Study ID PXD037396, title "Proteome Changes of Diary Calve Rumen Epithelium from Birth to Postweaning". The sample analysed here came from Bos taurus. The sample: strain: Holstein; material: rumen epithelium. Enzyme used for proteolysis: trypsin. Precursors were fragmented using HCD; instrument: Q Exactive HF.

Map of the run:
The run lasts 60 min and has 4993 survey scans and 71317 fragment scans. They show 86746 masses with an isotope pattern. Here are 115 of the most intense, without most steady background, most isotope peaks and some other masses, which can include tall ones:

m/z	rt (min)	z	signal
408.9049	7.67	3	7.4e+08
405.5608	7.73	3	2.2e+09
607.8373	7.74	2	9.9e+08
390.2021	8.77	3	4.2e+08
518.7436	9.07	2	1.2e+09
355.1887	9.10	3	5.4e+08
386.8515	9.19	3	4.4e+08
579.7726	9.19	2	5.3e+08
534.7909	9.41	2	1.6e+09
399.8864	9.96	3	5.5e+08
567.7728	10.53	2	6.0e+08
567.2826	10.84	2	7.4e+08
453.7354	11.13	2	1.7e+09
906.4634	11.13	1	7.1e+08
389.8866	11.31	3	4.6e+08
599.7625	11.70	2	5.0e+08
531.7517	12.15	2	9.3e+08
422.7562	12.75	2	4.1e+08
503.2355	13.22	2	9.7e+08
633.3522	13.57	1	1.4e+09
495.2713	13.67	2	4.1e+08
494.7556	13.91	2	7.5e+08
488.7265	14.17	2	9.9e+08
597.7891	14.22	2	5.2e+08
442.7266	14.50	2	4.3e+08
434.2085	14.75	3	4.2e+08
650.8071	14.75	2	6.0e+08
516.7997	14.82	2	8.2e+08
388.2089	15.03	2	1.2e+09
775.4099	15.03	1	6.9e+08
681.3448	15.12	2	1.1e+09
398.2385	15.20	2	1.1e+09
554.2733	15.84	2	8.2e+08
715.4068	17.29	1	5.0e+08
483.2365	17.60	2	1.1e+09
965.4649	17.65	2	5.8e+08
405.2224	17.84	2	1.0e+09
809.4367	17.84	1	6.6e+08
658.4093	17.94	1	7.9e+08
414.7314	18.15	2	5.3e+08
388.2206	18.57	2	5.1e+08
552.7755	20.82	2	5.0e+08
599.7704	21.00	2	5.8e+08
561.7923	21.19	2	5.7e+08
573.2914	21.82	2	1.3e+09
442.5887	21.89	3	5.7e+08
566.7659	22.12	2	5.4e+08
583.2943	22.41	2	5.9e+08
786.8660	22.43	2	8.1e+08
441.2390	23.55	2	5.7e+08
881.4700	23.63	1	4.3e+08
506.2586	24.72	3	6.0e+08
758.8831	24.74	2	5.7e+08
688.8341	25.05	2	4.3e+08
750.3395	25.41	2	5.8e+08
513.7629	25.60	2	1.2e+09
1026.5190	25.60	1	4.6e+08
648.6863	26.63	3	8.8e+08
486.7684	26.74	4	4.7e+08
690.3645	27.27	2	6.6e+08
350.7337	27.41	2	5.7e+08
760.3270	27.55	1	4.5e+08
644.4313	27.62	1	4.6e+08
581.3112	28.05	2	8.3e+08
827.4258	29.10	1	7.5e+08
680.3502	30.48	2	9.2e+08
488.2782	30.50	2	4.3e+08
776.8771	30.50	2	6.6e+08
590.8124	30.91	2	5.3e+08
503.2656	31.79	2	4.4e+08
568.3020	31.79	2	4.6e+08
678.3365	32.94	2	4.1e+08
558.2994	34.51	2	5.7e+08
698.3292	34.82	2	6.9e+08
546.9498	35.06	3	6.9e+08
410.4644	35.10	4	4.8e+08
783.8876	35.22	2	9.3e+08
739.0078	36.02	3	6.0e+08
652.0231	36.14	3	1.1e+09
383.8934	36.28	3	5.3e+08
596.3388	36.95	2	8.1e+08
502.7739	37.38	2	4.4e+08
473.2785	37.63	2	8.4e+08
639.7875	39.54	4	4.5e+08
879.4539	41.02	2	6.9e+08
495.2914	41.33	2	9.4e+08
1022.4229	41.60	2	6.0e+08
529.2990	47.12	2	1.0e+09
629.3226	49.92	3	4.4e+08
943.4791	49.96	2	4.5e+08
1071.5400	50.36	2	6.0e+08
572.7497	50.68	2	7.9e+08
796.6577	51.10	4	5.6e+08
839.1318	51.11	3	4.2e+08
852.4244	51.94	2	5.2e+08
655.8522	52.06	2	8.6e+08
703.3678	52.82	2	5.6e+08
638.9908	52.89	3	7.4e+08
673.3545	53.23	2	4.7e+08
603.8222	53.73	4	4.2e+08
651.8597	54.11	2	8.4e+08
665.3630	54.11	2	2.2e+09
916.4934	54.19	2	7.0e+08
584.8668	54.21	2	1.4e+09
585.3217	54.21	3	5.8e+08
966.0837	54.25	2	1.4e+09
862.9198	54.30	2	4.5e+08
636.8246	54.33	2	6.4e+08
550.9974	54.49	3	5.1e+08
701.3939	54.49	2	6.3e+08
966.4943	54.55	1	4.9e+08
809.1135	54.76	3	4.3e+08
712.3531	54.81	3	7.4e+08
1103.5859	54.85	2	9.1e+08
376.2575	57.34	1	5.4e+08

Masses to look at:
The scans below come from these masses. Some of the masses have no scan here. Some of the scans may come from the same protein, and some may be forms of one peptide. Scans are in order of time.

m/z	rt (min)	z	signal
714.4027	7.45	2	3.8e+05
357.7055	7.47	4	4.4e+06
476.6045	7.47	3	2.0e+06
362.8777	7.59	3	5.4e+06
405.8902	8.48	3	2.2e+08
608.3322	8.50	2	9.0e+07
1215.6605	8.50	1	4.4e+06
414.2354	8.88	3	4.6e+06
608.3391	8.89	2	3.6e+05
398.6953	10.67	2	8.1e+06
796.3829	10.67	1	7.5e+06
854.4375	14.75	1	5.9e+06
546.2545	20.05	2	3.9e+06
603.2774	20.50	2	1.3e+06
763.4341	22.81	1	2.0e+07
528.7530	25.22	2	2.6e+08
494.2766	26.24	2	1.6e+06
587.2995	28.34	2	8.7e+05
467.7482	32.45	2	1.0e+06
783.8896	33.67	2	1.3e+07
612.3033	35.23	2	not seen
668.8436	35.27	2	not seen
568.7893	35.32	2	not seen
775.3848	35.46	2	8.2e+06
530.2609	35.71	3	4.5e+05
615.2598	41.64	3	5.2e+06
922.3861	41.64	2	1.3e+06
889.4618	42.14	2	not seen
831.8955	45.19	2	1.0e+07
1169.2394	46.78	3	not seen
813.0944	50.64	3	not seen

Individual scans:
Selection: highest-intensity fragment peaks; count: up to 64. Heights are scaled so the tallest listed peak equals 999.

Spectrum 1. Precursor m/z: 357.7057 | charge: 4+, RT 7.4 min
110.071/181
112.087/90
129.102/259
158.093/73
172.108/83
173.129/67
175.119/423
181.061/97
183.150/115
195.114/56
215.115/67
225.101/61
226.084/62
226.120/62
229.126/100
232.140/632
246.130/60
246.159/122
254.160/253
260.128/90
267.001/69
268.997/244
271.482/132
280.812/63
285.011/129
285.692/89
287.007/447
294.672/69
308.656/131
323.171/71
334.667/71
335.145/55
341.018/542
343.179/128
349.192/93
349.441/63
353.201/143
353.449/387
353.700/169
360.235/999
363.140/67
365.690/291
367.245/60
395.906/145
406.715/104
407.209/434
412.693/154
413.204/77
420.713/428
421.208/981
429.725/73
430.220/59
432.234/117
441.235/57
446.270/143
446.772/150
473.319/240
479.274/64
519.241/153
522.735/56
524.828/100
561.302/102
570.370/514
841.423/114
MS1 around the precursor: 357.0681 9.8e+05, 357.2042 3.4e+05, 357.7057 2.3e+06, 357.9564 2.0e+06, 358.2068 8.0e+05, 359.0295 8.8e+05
Peak identities:
175.119	y1 +R
232.140	y2 +G
360.235	y3 +K
473.319	y4 +L
570.370	y5 +P
285.692	y5 2+
446.772	y8 2+ +PPQ
524.828	y9 2+ +R
395.906	y10 3+ +H
365.690	b6 2+
429.725	b7 2+ +Q
158.093	y1-NH3
172.108	y3-NH3 2+
225.101	b2-H2O
226.084	b2-NH3
363.140	b3-NH3
519.241	b4-NH3
260.128	b4-NH3 2+
420.713	b7-H2O 2+
421.208	b7-NH3 2+
215.115	a2
353.201	p-H2O 4+
353.449	p-NH3 4+
195.114	internal-PP
226.120	internal-PQ
254.160	internal-RP
323.171	internal-PPQ
479.274	internal-RPPQ
110.071	immonium H
112.087	immonium R-NH3
353.700	p-NH3 4+ isotope
Plausible peptides:
#1 QNHRPPQPLKGR: almost certain, 99%
From: a variant or close relative of Carbonic anhydrase 1 (CA1, Q1LZA1)

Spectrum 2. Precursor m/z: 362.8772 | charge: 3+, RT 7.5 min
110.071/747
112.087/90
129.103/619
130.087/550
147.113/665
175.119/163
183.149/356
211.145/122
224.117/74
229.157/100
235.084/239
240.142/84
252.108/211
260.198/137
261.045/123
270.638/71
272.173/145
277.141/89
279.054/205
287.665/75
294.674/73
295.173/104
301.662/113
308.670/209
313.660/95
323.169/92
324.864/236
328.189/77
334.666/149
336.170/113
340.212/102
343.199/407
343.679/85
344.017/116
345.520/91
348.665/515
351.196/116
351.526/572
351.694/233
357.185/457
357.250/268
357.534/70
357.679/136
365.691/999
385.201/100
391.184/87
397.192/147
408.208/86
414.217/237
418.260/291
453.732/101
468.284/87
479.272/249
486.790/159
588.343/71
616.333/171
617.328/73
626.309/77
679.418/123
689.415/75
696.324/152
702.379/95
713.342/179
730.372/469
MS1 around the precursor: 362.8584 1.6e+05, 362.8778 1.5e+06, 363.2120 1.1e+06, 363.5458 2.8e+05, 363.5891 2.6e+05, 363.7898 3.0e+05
Peak identities:
147.113	y1 +K
260.198	y2 +L
357.250	y3 +P
679.418	y6 +PPQ
340.212	y6 2+
418.260	y7 2+ +R
486.790	y8 2+ +H
324.864	y8 3+
252.108	b2 +NH
408.208	b3 +R
301.662	b5 2+ +PP
730.372	b6 +Q
365.691	b6 2+
414.217	b7 2+ +P
129.103	y1-H2O
130.087	y1-NH3
468.284	y4-NH3
235.084	b2-NH3
391.184	b3-NH3
713.342	b6-NH3
224.117	a2
702.379	a6
183.149	internal-PL-CO
211.145	internal-PL
323.169	internal-PPQ
479.272	internal-RPPQ
110.071	immonium H
112.087	immonium R-NH3
Plausible peptides:
#1 NHRPPQPLK: almost certain, 99%
From: a variant or close relative of Carbonic anhydrase 1 (CA1, Q1LZA1)

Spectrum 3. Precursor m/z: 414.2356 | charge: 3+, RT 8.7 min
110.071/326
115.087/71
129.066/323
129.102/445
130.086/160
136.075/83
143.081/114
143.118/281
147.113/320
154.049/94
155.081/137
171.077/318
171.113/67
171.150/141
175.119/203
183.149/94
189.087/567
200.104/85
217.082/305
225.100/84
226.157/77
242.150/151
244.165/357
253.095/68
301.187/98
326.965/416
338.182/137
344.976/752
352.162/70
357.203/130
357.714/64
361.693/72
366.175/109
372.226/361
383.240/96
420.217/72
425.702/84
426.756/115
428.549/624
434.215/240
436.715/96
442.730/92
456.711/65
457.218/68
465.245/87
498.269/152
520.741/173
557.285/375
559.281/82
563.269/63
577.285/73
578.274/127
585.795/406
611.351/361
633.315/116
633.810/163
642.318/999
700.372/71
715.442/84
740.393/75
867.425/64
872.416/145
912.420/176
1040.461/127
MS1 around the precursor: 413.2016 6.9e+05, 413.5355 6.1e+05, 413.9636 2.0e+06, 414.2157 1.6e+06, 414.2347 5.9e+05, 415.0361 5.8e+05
Peak identities: nothing assigned
Plausible peptides: no confident match

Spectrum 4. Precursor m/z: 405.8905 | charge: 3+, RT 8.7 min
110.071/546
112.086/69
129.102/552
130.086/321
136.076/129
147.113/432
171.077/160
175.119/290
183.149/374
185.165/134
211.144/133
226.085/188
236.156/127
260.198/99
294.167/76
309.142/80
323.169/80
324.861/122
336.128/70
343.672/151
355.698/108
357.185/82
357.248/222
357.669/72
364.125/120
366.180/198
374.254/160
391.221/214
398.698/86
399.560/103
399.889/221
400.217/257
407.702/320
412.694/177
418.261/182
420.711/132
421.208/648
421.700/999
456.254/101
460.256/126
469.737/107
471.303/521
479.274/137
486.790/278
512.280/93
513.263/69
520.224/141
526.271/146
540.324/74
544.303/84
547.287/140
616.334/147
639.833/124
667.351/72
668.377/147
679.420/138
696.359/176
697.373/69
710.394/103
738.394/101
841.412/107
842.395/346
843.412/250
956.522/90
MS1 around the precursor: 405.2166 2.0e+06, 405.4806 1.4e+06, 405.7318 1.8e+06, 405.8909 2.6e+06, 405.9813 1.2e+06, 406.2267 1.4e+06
Against scan 2, this peptide measures about 129.04 Da heavier. Recurring here: scan 2's y1, y2, y3, y6, y7 2+, y8 2+ and y8 3+. Shifted by that mass, divided by the ion's charge: scan 2's b5 2+ to 366.180 (b6 2+ here).
Peak identities:
147.113	y1 +K
260.198	y2 +L
357.248	y3 +P
679.420	y6 +PPQ
418.261	y7 2+ +R
486.790	y8 2+ +H
324.861	y8 3+
544.303	y9 2+ +N[Deamidated]
366.180	b6 2+
129.102	y1-H2O
130.086	y1-NH3
226.085	b2-H2O
364.125	b3-NH3
520.224	b4-NH3
309.142	b5-NH3 2+
357.669	b6-NH3 2+
841.412	b7-H2O
842.395	b7-NH3
421.208	b7-H2O 2+
421.700	b7-NH3 2+
469.737	b8-H2O 2+
526.271	b9-H2O 2+
399.889	p-H2O 3+
400.217	p-NH3 3+
183.149	internal-PL-CO
211.144	internal-PL
294.167	internal-HR
323.169	internal-PPQ
391.221	internal-HRP
479.274	internal-RPPQ
110.071	immonium H
112.086	immonium R-NH3
Plausible peptides:
#1 QN[Deamidated]HRPPQPLK: almost certain, 98%
From: a variant or close relative of Carbonic anhydrase 1 (CA1, Q1LZA1)

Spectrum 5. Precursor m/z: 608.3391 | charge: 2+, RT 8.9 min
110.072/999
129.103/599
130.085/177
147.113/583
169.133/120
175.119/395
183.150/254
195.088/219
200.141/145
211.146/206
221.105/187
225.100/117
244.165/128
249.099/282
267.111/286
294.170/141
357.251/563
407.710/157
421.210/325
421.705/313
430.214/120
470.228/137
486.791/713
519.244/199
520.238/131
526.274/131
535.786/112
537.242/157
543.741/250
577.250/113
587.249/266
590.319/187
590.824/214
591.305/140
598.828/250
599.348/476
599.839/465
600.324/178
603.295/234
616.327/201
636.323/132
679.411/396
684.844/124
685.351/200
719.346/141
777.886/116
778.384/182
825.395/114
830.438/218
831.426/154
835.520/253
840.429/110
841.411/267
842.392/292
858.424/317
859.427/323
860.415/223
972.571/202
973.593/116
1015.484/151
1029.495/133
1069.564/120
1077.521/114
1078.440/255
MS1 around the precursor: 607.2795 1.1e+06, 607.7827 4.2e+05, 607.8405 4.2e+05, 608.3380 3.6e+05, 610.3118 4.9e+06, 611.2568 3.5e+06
Peak identities:
147.113	y1 +K
357.251	y3 +PL
679.411	y6 +PPQ
835.520	y7 +R
972.571	y8 +H
486.791	y8 2+
858.424	b7
129.103	y1-H2O
130.085	y1-NH3
225.100	b2-H2O
519.244	b4-NH3
840.429	b7-H2O
841.411	b7-NH3
421.210	b7-NH3 2+
526.274	b9-NH3 2+
830.438	a7
598.828	p-H2O 2+
110.072	immonium H
859.427	b7 isotope
Plausible peptides:
#1 QNHRPPQPLK selected as M+1: more likely than not, 65%
#2 QN[Deamidated]HRPPQPLK: less likely, 25%
#3 Q[Deamidated]NHRPPQPLK: less likely, 10%
The 1 Da shift has two readings: isotope or deamidation.
From: a variant or close relative of Carbonic anhydrase 1 (CA1, Q1LZA1)

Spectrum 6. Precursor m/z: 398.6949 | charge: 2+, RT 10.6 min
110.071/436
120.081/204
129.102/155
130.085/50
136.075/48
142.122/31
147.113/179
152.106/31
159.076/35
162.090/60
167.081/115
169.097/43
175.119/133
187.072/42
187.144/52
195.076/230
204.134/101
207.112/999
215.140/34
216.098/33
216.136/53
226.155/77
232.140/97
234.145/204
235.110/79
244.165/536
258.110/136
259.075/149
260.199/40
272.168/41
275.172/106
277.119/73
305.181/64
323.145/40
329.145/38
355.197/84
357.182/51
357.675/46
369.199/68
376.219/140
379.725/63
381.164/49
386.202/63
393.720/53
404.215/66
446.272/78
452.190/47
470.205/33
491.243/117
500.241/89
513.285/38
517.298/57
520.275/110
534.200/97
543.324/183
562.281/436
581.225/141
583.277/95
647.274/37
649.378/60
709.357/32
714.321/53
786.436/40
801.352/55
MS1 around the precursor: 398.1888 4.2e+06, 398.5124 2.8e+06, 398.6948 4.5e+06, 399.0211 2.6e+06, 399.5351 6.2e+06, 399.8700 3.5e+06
Peak identities:
147.113	y1 +K
234.145	y2 +S
305.181	y3 +A
376.219	y4 +A
491.243	y5 +D
562.281	y6 +A
709.357	y7 +F
235.110	b2 +SF
129.102	y1-H2O
130.085	y1-NH3
216.136	y2-H2O
207.112	a2
258.110	internal-ADA
329.145	internal-ADAA
120.081	immonium F
Plausible peptides:
#1 SFADAASK: almost certain, 99%
From: a variant or close relative of Carbonic anhydrase 1 (CA1, Q1LZA1)

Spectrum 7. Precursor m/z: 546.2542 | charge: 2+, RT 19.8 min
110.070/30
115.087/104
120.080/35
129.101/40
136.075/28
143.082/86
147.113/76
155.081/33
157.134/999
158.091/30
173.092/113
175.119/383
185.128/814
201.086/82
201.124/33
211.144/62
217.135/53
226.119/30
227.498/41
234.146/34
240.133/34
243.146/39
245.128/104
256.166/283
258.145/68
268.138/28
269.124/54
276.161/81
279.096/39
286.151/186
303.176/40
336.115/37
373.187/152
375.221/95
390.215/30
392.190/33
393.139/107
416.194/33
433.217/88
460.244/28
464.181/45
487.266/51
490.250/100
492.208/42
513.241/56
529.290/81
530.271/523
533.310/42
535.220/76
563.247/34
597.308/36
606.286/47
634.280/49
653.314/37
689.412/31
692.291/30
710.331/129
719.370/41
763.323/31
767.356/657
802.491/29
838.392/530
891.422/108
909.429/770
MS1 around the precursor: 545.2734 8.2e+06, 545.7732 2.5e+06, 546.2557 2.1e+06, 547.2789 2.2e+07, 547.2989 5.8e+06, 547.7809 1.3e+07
Peak identities:
147.113	y1 +K
533.310	y4 +LC[Carbamidomethyl]I
719.370	y6 +GE
891.422	y8 +GD
201.086	b2 +AE
129.101	y1-H2O
173.092	a2
Plausible peptides:
#1 AEGDGELC[Carbamidomethyl]IK: about even, 40%
From: a variant or close relative of Carbonic anhydrase 1 (CA1, Q1LZA1), if the peptide is right

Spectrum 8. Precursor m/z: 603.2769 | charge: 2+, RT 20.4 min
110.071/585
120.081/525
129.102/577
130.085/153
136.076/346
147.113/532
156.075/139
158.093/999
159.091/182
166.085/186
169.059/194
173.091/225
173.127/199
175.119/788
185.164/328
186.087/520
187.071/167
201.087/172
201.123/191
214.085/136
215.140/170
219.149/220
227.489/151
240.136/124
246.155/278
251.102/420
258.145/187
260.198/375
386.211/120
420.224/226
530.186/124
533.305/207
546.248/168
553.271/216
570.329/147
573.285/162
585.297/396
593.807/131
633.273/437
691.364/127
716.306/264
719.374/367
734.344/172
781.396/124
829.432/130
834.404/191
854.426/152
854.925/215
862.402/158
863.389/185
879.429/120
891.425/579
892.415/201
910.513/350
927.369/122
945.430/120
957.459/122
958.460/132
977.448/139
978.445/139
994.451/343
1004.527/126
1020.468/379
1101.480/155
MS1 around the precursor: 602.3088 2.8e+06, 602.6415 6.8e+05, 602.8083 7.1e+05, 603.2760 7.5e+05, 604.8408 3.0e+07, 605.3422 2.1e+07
Peak identities:
147.113	y1 +K
260.198	y2 +I
420.224	y3 +C[Carbamidomethyl]
719.374	y6 +GEL
834.404	y7 +D
891.425	y8 +G
1020.468	y9 +E
186.087	b2 +NA
129.102	y1-H2O
130.085	y1-NH3
169.059	b2-NH3
158.093	a2
Plausible peptides:
#1 NAEGDGELC[Carbamidomethyl]IK: almost certain, 99%
From: a variant or close relative of Carbonic anhydrase 1 (CA1, Q1LZA1)

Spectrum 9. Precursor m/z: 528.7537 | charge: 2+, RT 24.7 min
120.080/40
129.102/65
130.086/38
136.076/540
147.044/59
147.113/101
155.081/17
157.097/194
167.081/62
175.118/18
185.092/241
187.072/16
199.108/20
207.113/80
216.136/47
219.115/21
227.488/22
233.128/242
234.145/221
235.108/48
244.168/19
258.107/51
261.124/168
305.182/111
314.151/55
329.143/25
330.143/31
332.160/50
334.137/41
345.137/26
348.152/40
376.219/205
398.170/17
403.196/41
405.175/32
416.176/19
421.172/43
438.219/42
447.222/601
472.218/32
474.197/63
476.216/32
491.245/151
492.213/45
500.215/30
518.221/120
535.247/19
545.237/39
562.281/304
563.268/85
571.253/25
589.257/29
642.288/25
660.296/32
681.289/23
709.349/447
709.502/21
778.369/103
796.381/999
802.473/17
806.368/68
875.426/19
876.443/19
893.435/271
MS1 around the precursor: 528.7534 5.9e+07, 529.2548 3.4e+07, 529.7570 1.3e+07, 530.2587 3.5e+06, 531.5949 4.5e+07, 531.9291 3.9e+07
Compared with scan 6, the neutral mass is about 260.12 Da heavier. The peaks in common include scan 6's y1, y2, y3, y4, y5, y6 and y7.
Peak identities:
147.113	y1 +K
234.145	y2 +S
305.182	y3 +A
376.219	y4 +A
491.245	y5 +D
562.281	y6 +A
709.349	y7 +F
796.381	y8 +S
893.435	y9 +P
447.222	y9 2+
261.124	b2 +YP
348.152	b3 +S
681.289	b6 +FAD
129.102	y1-H2O
130.086	y1-NH3
216.136	y2-H2O
778.369	y8-H2O
875.426	y9-H2O
438.219	y9-H2O 2+
330.143	b3-H2O
233.128	a2
157.097	internal-PS-CO
167.081	internal-PS-H2O
185.092	internal-PS
187.072	internal-AD
207.113	internal-SF-CO
219.115	internal-FA
235.108	internal-SF
258.107	internal-ADA
314.151	internal-PSF-H2O
332.160	internal-PSF
334.137	internal-FAD
403.196	internal-PSFA
405.175	internal-FADA
421.172	internal-SFAD
518.221	internal-PSFAD
120.080	immonium F
136.076	immonium Y
Plausible peptides:
#1 YPSFADAASK: almost certain, 99%
From: a variant or close relative of Carbonic anhydrase 1 (CA1, Q1LZA1)

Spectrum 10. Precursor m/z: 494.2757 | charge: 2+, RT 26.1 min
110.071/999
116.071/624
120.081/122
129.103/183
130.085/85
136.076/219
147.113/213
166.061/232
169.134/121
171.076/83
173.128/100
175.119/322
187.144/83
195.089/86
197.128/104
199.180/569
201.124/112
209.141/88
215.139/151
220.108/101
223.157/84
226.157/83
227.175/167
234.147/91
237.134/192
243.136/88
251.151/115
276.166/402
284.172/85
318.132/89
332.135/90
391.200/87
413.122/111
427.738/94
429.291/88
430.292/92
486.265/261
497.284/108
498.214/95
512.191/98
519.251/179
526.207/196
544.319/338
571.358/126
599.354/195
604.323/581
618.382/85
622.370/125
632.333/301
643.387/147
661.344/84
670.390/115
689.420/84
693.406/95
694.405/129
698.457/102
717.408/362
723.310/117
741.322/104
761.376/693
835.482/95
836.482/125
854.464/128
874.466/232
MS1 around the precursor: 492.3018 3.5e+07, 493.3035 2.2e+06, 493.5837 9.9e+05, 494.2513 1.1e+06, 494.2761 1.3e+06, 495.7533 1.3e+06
Peak identities:
175.119	y1 +R
276.166	y2 +T
391.200	y3 +D
519.251	y4 +Q
632.333	y5 +L
761.376	y6 +E
874.466	y7 +L
227.175	b2 +LL
199.180	a2
Plausible peptides:
#1 LLELQDTR: almost certain, 99%
From: Probable threonine--tRNA ligase, cytoplasmic (TARS2, F1MX06)

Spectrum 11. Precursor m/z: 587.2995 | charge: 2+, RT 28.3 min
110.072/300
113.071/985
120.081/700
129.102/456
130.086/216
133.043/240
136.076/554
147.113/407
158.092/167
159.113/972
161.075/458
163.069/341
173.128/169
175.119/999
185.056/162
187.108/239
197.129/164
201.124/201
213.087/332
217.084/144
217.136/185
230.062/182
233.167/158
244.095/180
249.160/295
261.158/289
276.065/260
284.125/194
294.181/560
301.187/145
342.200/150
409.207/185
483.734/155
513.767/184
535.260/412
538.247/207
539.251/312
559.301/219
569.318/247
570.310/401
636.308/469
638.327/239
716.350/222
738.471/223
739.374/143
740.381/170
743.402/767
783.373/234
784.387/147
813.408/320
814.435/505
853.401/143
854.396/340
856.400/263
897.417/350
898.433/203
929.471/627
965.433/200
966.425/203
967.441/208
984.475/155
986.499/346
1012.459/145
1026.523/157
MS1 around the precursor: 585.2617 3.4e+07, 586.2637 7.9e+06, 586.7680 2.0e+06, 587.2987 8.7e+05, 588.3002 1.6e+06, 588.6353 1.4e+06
Peak identities:
175.119	y1 +R
743.402	y6
814.435	y7 +A
929.471	y8 +D
1026.523	y9 +P
513.767	y9 2+
158.092	y1-NH3
853.401	b8-H2O
217.136	a2
284.125	internal-PDA
120.081	immonium F
Plausible peptides:
#1 FPDAPETLQR: almost certain, 99%
From: Probable threonine--tRNA ligase, cytoplasmic (TARS2, F1MX06)

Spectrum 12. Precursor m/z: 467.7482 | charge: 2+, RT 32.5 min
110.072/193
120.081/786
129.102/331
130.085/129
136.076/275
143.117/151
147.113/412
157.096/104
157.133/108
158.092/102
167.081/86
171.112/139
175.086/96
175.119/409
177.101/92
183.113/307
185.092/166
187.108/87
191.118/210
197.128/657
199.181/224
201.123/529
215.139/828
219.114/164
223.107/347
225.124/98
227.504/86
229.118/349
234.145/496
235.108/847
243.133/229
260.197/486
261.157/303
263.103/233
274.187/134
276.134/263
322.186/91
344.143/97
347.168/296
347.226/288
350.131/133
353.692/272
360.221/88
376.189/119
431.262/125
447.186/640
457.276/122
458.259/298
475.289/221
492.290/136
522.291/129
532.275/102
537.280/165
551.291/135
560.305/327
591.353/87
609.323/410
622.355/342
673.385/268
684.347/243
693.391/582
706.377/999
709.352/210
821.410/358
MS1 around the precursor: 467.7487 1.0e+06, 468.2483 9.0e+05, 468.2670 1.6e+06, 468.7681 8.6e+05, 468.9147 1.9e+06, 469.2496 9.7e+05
Peak identities:
175.119	y1 +R
322.186	y2 +F
492.290	y4 +VA
591.353	y5 +V
706.377	y6 +D
353.692	y6 2+
821.410	y7 +D
229.118	b2 +LD
344.143	b3 +D
158.092	y1-NH3
376.189	y3-NH3
201.123	a2
120.081	immonium F
Plausible peptides:
#1 LDDVVAFR: highly likely, 90%
From: Galactose-3-O-sulfotransferase 2 (GAL3ST2, F1MX20)

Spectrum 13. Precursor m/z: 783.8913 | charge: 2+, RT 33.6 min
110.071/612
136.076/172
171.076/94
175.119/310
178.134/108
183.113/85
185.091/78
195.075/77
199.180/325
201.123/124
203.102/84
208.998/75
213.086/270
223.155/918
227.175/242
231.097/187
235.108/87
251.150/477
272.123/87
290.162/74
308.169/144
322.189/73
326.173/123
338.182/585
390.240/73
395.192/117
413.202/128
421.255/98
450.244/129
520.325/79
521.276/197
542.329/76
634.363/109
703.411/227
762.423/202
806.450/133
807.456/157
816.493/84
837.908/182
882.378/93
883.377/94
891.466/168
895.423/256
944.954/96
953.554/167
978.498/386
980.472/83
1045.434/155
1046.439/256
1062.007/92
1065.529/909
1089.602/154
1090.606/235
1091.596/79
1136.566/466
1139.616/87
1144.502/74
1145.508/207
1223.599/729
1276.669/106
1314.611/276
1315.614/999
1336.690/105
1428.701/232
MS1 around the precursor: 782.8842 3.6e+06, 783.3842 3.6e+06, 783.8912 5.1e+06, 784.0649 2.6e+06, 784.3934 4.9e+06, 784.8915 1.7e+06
Peak identities:
175.119	y1 +R
322.189	y2 +F
450.244	y3 +Q
521.276	y4 +A
634.363	y5 +L
762.423	y6 +Q
891.466	y7 +E
978.498	y8 +S
1065.529	y9 +S
1136.566	y10 +A
1223.599	y11 +S
1336.690	y12 +I
231.097	b2 +ET
213.086	b2-H2O
326.173	b3-H2O
413.202	b4-H2O
203.102	a2
Plausible peptides:
#1 ETISASSEQLAQFR: almost certain, 99%
From: a variant or close relative of Carbonic anhydrase 1 (CA1, Q1LZA1)

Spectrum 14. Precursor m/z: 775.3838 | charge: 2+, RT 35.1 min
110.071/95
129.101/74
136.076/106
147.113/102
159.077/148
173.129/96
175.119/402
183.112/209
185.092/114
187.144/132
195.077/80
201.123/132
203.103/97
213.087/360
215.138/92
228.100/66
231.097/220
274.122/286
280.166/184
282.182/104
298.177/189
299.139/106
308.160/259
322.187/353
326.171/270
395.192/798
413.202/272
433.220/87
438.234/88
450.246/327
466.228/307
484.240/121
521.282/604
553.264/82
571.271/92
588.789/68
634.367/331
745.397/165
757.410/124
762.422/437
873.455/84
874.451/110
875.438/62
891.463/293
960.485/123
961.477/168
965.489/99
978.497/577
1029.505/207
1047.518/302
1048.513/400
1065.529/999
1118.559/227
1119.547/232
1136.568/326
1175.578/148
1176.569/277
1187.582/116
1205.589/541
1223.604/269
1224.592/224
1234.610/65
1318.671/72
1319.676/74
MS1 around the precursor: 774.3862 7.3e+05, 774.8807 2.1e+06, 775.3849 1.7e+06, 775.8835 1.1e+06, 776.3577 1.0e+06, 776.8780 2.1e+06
Peak identities: nothing assigned
Plausible peptides: unidentified

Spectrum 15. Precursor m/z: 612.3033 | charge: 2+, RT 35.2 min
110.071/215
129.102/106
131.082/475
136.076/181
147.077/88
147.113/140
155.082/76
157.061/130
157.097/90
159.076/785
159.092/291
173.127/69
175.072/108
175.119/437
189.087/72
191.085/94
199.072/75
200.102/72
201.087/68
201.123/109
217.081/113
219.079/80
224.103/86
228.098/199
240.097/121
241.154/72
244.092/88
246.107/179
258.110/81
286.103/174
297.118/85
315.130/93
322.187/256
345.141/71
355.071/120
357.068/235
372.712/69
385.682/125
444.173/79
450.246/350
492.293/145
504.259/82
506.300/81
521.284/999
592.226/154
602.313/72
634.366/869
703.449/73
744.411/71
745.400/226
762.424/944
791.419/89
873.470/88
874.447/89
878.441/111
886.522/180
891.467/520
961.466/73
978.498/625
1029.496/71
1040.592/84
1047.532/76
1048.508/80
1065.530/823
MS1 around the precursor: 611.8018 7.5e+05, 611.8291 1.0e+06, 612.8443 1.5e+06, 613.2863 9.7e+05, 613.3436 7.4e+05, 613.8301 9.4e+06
Relative to scan 13, this peptide measures about 343.18 Da lighter. Shared peaks include that scan's y2, y3, y4, y5, y6, y7, y8 and y9.
Peak identities:
175.119	y1 +R
322.187	y2 +F
450.246	y3 +Q
521.284	y4 +A
634.366	y5 +L
762.424	y6 +Q
891.467	y7 +E
978.498	y8 +S
1065.530	y9 +S
159.076	b2 +SA
246.107	b3 +S
504.259	y4-NH3
745.400	y6-NH3
874.447	y7-NH3
961.466	y8-NH3
1048.508	y9-NH3
228.098	b3-H2O
315.130	b4-H2O
444.173	b5-H2O
131.082	a2
147.077	internal-SS-CO
157.061	internal-SS-H2O
175.072	internal-SS
189.087	internal-SE-CO
199.072	internal-SE-H2O
200.102	internal-AQ
217.081	internal-SE
240.097	internal-EQ-H2O
258.110	internal-EQ
345.141	internal-SEQ
Plausible peptides:
#1 SASSEQLAQFR: almost certain, 99%
From: a variant or close relative of Carbonic anhydrase 1 (CA1, Q1LZA1)

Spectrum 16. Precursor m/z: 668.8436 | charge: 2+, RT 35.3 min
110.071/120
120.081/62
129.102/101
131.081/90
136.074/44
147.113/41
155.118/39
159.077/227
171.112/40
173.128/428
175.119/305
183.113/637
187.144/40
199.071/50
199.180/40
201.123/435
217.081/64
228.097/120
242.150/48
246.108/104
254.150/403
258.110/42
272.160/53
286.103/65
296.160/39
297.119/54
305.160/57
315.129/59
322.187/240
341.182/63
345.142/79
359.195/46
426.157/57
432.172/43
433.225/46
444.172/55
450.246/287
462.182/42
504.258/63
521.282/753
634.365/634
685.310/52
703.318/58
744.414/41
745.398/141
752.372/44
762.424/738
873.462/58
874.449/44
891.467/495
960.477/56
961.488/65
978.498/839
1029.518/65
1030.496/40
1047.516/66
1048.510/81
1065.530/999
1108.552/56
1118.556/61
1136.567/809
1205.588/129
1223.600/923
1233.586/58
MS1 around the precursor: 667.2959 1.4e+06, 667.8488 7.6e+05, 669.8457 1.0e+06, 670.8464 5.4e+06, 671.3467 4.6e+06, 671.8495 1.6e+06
Against scan 15, the neutral mass is about 113.08 Da heavier. Shared peaks include scan 15's y2, y3, y4, y5, y6, y7, y8 and y9. Moved by the same mass: scan 15's b2 to 272.160 (b3 here), b3 to 359.195 (b4 here).
Peak identities:
175.119	y1 +R
322.187	y2 +F
450.246	y3 +Q
521.282	y4 +A
634.365	y5 +L
762.424	y6 +Q
891.467	y7 +E
978.498	y8 +S
1065.530	y9 +S
1136.567	y10 +A
1223.600	y11 +S
201.123	b2 +IS
272.160	b3 +A
359.195	b4 +S
703.318	b7 +SEQ
305.160	y2-NH3
504.258	y4-NH3
745.398	y6-NH3
873.462	y7-H2O
1047.516	y9-H2O
1048.510	y9-NH3
1118.556	y10-H2O
1205.588	y11-H2O
183.113	b2-H2O
254.150	b3-H2O
341.182	b4-H2O
685.310	b7-H2O
173.128	a2
131.081	internal-SA-CO
159.077	internal-SA
199.071	internal-SE-H2O
217.081	internal-SE
228.097	internal-SAS-H2O
242.150	internal-QL
246.108	internal-SAS
258.110	internal-EQ
345.142	internal-SEQ
432.172	internal-SSEQ
120.081	immonium F
Plausible peptides:
#1 ISASSEQLAQFR: almost certain, 99%
From: a variant or close relative of Carbonic anhydrase 1 (CA1, Q1LZA1)

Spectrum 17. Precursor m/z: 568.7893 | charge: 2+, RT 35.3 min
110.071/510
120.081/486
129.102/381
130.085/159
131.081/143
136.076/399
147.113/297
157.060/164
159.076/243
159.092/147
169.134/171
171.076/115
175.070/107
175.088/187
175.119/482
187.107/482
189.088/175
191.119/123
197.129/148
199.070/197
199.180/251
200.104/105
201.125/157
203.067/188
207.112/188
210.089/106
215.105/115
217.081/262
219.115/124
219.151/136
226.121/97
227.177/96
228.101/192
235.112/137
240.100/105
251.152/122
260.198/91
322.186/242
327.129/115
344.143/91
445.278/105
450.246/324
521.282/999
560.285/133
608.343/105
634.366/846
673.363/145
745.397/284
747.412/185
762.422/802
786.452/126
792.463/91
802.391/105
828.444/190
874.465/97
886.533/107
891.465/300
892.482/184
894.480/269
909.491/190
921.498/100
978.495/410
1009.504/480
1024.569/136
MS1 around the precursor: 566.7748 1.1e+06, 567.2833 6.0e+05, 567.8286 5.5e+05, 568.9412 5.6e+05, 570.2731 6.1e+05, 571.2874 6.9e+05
Compared with scan 15, the neutral mass is about 87.03 Da lighter. The peaks in common include that scan's y1, y2, y3, y4, y5, y6, y7 and y8. Moved by the same mass: scan 15's b3 to 159.076 (b2 here).
Peak identities:
175.119	y1 +R
322.186	y2 +F
450.246	y3 +Q
521.282	y4 +A
634.366	y5 +L
762.422	y6 +Q
891.465	y7 +E
978.495	y8 +S
159.076	b2 +AS
745.397	y6-NH3
131.081	a2
120.081	immonium F
Plausible peptides:
#1 ASSEQLAQFR: almost certain, 99%
From: a variant or close relative of Carbonic anhydrase 1 (CA1, Q1LZA1)

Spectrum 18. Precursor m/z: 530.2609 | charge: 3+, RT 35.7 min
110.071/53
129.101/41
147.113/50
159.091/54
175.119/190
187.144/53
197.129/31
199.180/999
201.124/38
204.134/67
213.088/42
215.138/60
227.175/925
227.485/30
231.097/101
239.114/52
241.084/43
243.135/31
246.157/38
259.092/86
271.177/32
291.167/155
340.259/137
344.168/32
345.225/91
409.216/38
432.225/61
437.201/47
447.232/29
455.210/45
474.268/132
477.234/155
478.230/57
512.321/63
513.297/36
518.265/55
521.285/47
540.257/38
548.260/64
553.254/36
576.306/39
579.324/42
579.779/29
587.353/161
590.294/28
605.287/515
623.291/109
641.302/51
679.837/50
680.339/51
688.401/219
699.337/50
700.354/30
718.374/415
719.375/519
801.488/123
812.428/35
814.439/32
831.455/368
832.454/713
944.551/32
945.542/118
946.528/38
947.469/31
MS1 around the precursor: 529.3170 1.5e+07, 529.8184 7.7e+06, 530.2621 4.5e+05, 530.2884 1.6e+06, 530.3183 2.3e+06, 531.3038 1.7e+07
Peak identities: nothing assigned
Plausible peptides: unassigned

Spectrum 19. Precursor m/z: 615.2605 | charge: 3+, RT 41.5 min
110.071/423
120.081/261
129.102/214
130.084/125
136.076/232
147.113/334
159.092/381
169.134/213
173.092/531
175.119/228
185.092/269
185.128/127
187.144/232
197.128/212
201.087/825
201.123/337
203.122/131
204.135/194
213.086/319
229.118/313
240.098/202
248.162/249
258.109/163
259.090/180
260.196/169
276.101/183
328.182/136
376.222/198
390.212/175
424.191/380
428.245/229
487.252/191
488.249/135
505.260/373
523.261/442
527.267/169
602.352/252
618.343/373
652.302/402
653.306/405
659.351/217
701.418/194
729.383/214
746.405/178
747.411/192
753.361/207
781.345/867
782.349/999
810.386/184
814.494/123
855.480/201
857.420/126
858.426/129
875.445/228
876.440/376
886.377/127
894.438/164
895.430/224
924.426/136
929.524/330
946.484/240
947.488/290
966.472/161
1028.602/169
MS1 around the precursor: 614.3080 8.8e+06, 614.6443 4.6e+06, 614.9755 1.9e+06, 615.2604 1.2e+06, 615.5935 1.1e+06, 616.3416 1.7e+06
Peak identities:
147.113	y1 +K
204.135	y2 +G
390.212	y3 +W
527.267	y4 +H
753.361	y6 +PE
810.386	y7 +G
924.426	y8 +N
213.086	b2 +PD
129.102	y1-H2O
130.084	y1-NH3
185.092	a2
110.071	immonium H
136.076	immonium Y
159.092	immonium W
Plausible peptides:
#1 PDWGYDGENGPEHWGK: highly likely, 95%
From: Carbonic anhydrase 1 (CA1, Q1LZA1)

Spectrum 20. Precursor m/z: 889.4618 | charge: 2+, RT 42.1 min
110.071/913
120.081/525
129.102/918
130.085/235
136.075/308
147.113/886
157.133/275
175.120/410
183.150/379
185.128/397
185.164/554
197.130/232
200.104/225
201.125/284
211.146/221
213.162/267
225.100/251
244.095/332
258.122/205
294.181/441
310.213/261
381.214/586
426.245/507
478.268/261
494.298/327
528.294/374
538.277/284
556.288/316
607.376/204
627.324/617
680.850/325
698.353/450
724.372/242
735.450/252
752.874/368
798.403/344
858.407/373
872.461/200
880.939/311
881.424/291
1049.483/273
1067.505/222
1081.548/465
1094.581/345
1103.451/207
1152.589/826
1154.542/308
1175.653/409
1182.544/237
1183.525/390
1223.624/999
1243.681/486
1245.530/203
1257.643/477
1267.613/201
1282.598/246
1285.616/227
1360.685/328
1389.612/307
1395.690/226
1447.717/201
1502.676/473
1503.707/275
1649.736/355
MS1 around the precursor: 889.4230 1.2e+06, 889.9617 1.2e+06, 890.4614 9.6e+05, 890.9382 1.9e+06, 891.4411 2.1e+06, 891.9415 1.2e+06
Peak identities:
175.120	y1 +R
1094.581	y9
1257.643	y10 +Y
200.104	b2 +AQ
110.071	immonium H
120.081	immonium F
136.075	immonium Y
Plausible peptides:
#1 AQLAHYNFQFVVGQR: highly likely, 85%
From: Probable threonine--tRNA ligase, cytoplasmic (TARS2, F1MX06)

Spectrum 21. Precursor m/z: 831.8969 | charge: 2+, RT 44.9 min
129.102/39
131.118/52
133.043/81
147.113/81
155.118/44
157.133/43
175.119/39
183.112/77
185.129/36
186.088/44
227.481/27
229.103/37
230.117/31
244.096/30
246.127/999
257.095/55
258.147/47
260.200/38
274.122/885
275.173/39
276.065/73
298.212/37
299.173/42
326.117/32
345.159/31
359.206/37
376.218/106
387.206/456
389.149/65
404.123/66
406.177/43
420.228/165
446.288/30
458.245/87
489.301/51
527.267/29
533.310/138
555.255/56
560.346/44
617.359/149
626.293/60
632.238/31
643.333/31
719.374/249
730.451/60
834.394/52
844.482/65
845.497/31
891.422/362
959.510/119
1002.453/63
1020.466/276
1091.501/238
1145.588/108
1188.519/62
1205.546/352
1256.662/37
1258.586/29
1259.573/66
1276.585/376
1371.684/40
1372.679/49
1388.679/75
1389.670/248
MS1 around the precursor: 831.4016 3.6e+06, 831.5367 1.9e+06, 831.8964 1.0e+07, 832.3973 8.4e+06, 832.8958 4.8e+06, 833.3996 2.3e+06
Relative to scan 8, the neutral mass is about 457.24 Da heavier. Recurring here: scan 8's y1, y2, y3, y6, y7, y8 and y9.
Peak identities:
147.113	y1 +K
260.200	y2 +I
420.228	y3 +C[Carbamidomethyl]
533.310	y4 +L
719.374	y6 +GE
834.394	y7 +D
891.422	y8 +G
1020.466	y9 +E
1091.501	y10 +A
1205.546	y11 +N
1276.585	y12 +A
1389.670	y13 +L
274.122	b2 +C[Carbamidomethyl]L
387.206	b3 +L
458.245	b4 +A
129.102	y1-H2O
1002.453	y9-H2O
1188.519	y11-NH3
1258.586	y12-H2O
1259.573	y12-NH3
555.255	b5-NH3
626.293	b6-NH3
133.043	a1
246.127	a2
359.206	a3
157.133	internal-LA-CO
185.129	internal-LA
186.088	internal-AN
298.212	internal-LLA
299.173	internal-LAN
Plausible peptides:
#1 C[Carbamidomethyl]LLANAEGDGELC[Carbamidomethyl]IK: almost certain, 99%
From: a variant or close relative of Carbonic anhydrase 1 (CA1, Q1LZA1)

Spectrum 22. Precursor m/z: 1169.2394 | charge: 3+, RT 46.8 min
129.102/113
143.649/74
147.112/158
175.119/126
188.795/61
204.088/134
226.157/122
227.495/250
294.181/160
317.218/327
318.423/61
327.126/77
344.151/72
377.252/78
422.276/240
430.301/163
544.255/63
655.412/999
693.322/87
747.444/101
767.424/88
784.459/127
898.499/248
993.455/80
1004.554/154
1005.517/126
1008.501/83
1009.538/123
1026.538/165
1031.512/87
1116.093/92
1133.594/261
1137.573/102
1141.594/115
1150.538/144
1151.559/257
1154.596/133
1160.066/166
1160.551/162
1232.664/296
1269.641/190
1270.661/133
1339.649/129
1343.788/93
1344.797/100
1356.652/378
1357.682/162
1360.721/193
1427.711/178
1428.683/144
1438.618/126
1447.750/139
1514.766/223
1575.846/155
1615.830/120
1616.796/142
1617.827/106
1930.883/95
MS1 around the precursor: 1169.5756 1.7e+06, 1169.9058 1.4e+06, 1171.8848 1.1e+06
Peak identities:
147.112	y1 +K
317.218	y3 +GL
430.301	y4 +L
655.412	y6 +PQ
784.459	y7 +E
898.499	y8 +N
1269.641	y11 +DQQ
1427.711	y13 +AS
1930.883	y18
226.157	b2 +KP
422.276	b4 +PV
747.444	b7 +PLD
1004.554	b9 +WA
1133.594	b10 +E
1232.664	b11 +V
1360.721	b12 +Q
1447.750	b13 +S
129.102	y1-H2O
767.424	y7-NH3
1009.538	y9-NH3
1339.649	y12-NH3
294.181	internal-PPV
Plausible peptides:
#1 KPPVPLDWAEVQSQGEETSASDQQNEPQLGLK: almost certain, 99%
From: SUMO-activating enzyme subunit 2 (UBA2, A4FV12)

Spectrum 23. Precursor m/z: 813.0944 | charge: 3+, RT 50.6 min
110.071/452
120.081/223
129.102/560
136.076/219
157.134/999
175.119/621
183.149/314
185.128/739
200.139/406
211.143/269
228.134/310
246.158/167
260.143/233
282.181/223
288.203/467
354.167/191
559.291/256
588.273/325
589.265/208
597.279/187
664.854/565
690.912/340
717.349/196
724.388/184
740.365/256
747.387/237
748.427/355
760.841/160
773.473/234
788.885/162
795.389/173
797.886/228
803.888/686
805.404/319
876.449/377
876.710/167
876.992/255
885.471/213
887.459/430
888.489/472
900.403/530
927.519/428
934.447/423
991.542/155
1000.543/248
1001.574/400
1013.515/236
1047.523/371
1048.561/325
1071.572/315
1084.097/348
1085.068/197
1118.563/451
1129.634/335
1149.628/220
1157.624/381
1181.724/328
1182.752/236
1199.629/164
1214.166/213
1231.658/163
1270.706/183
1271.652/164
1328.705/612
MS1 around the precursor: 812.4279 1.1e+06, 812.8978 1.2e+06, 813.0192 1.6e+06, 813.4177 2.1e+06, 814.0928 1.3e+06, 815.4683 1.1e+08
Peak identities:
175.119	y1 +R
288.203	y2 +L
773.473	y6
888.489	y7 +D
1001.574	y8 +L
1129.634	y9 +Q
747.387	b7
597.279	b11 2+
588.273	b11-H2O 2+
110.071	immonium H
120.081	immonium F
Plausible peptides:
#1 DALGRPHQC[Carbamidomethyl]GTIQLDFQLPLR selected as M+2: highly likely, 90%
From: Probable threonine--tRNA ligase, cytoplasmic (TARS2, F1MX06)

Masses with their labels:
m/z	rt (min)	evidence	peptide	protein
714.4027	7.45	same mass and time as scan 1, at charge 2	QNHRPPQPLKGR	a variant or close relative of CA1
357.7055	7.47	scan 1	QNHRPPQPLKGR	a variant or close relative of CA1
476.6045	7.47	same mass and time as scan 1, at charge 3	QNHRPPQPLKGR	a variant or close relative of CA1
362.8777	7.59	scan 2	NHRPPQPLK	a variant or close relative of CA1
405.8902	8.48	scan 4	QN[Deamidated]HRPPQPLK	a variant or close relative of CA1
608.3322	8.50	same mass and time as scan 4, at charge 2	QN[Deamidated]HRPPQPLK	a variant or close relative of CA1
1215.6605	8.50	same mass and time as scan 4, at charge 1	QN[Deamidated]HRPPQPLK	a variant or close relative of CA1
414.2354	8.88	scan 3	no label	-
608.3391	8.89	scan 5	QNHRPPQPLK selected as M+1 (uncertain)	a variant or close relative of CA1
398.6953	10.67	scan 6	SFADAASK	a variant or close relative of CA1
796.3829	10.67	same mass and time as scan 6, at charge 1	SFADAASK	a variant or close relative of CA1
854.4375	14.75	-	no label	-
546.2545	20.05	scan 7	AEGDGELC[Carbamidomethyl]IK (only a guess)	a variant or close relative of CA1, if the peptide is right
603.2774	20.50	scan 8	NAEGDGELC[Carbamidomethyl]IK	a variant or close relative of CA1
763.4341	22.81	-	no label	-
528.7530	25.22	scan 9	YPSFADAASK	a variant or close relative of CA1
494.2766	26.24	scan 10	LLELQDTR	TARS2
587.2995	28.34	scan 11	FPDAPETLQR	TARS2
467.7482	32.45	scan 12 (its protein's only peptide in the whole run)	LDDVVAFR	GAL3ST2 (rests on one peptide)
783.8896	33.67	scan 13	ETISASSEQLAQFR	a variant or close relative of CA1
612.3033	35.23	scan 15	SASSEQLAQFR	a variant or close relative of CA1
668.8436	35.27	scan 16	ISASSEQLAQFR	a variant or close relative of CA1
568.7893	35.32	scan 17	ASSEQLAQFR	a variant or close relative of CA1
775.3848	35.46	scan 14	no label	-
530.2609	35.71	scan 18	no label	-
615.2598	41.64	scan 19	PDWGYDGENGPEHWGK	CA1
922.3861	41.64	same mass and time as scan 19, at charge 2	PDWGYDGENGPEHWGK	CA1
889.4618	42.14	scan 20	AQLAHYNFQFVVGQR	TARS2
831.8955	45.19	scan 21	C[Carbamidomethyl]LLANAEGDGELC[Carbamidomethyl]IK	a variant or close relative of CA1
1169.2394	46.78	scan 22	KPPVPLDWAEVQSQGEETSASDQQNEPQLGLK	UBA2
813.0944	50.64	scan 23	DALGRPHQC[Carbamidomethyl]GTIQLDFQLPLR selected as M+2	TARS2

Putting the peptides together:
- Scans 1, 2, 4, 5, 6, 8, 9, 13, 15, 16, 17, 19 and 21: 12 peptides of Carbonic anhydrase 1 (CA1, Q1LZA1) or of its close relatives. Scan 7 may belong here too.
- Scans 10, 11, 20 and 23: 4 peptides of Probable threonine--tRNA ligase, cytoplasmic (TARS2, F1MX06). These scans cover residues 289-298, 569-589, 683-697 and 726-733 of its 741 residues.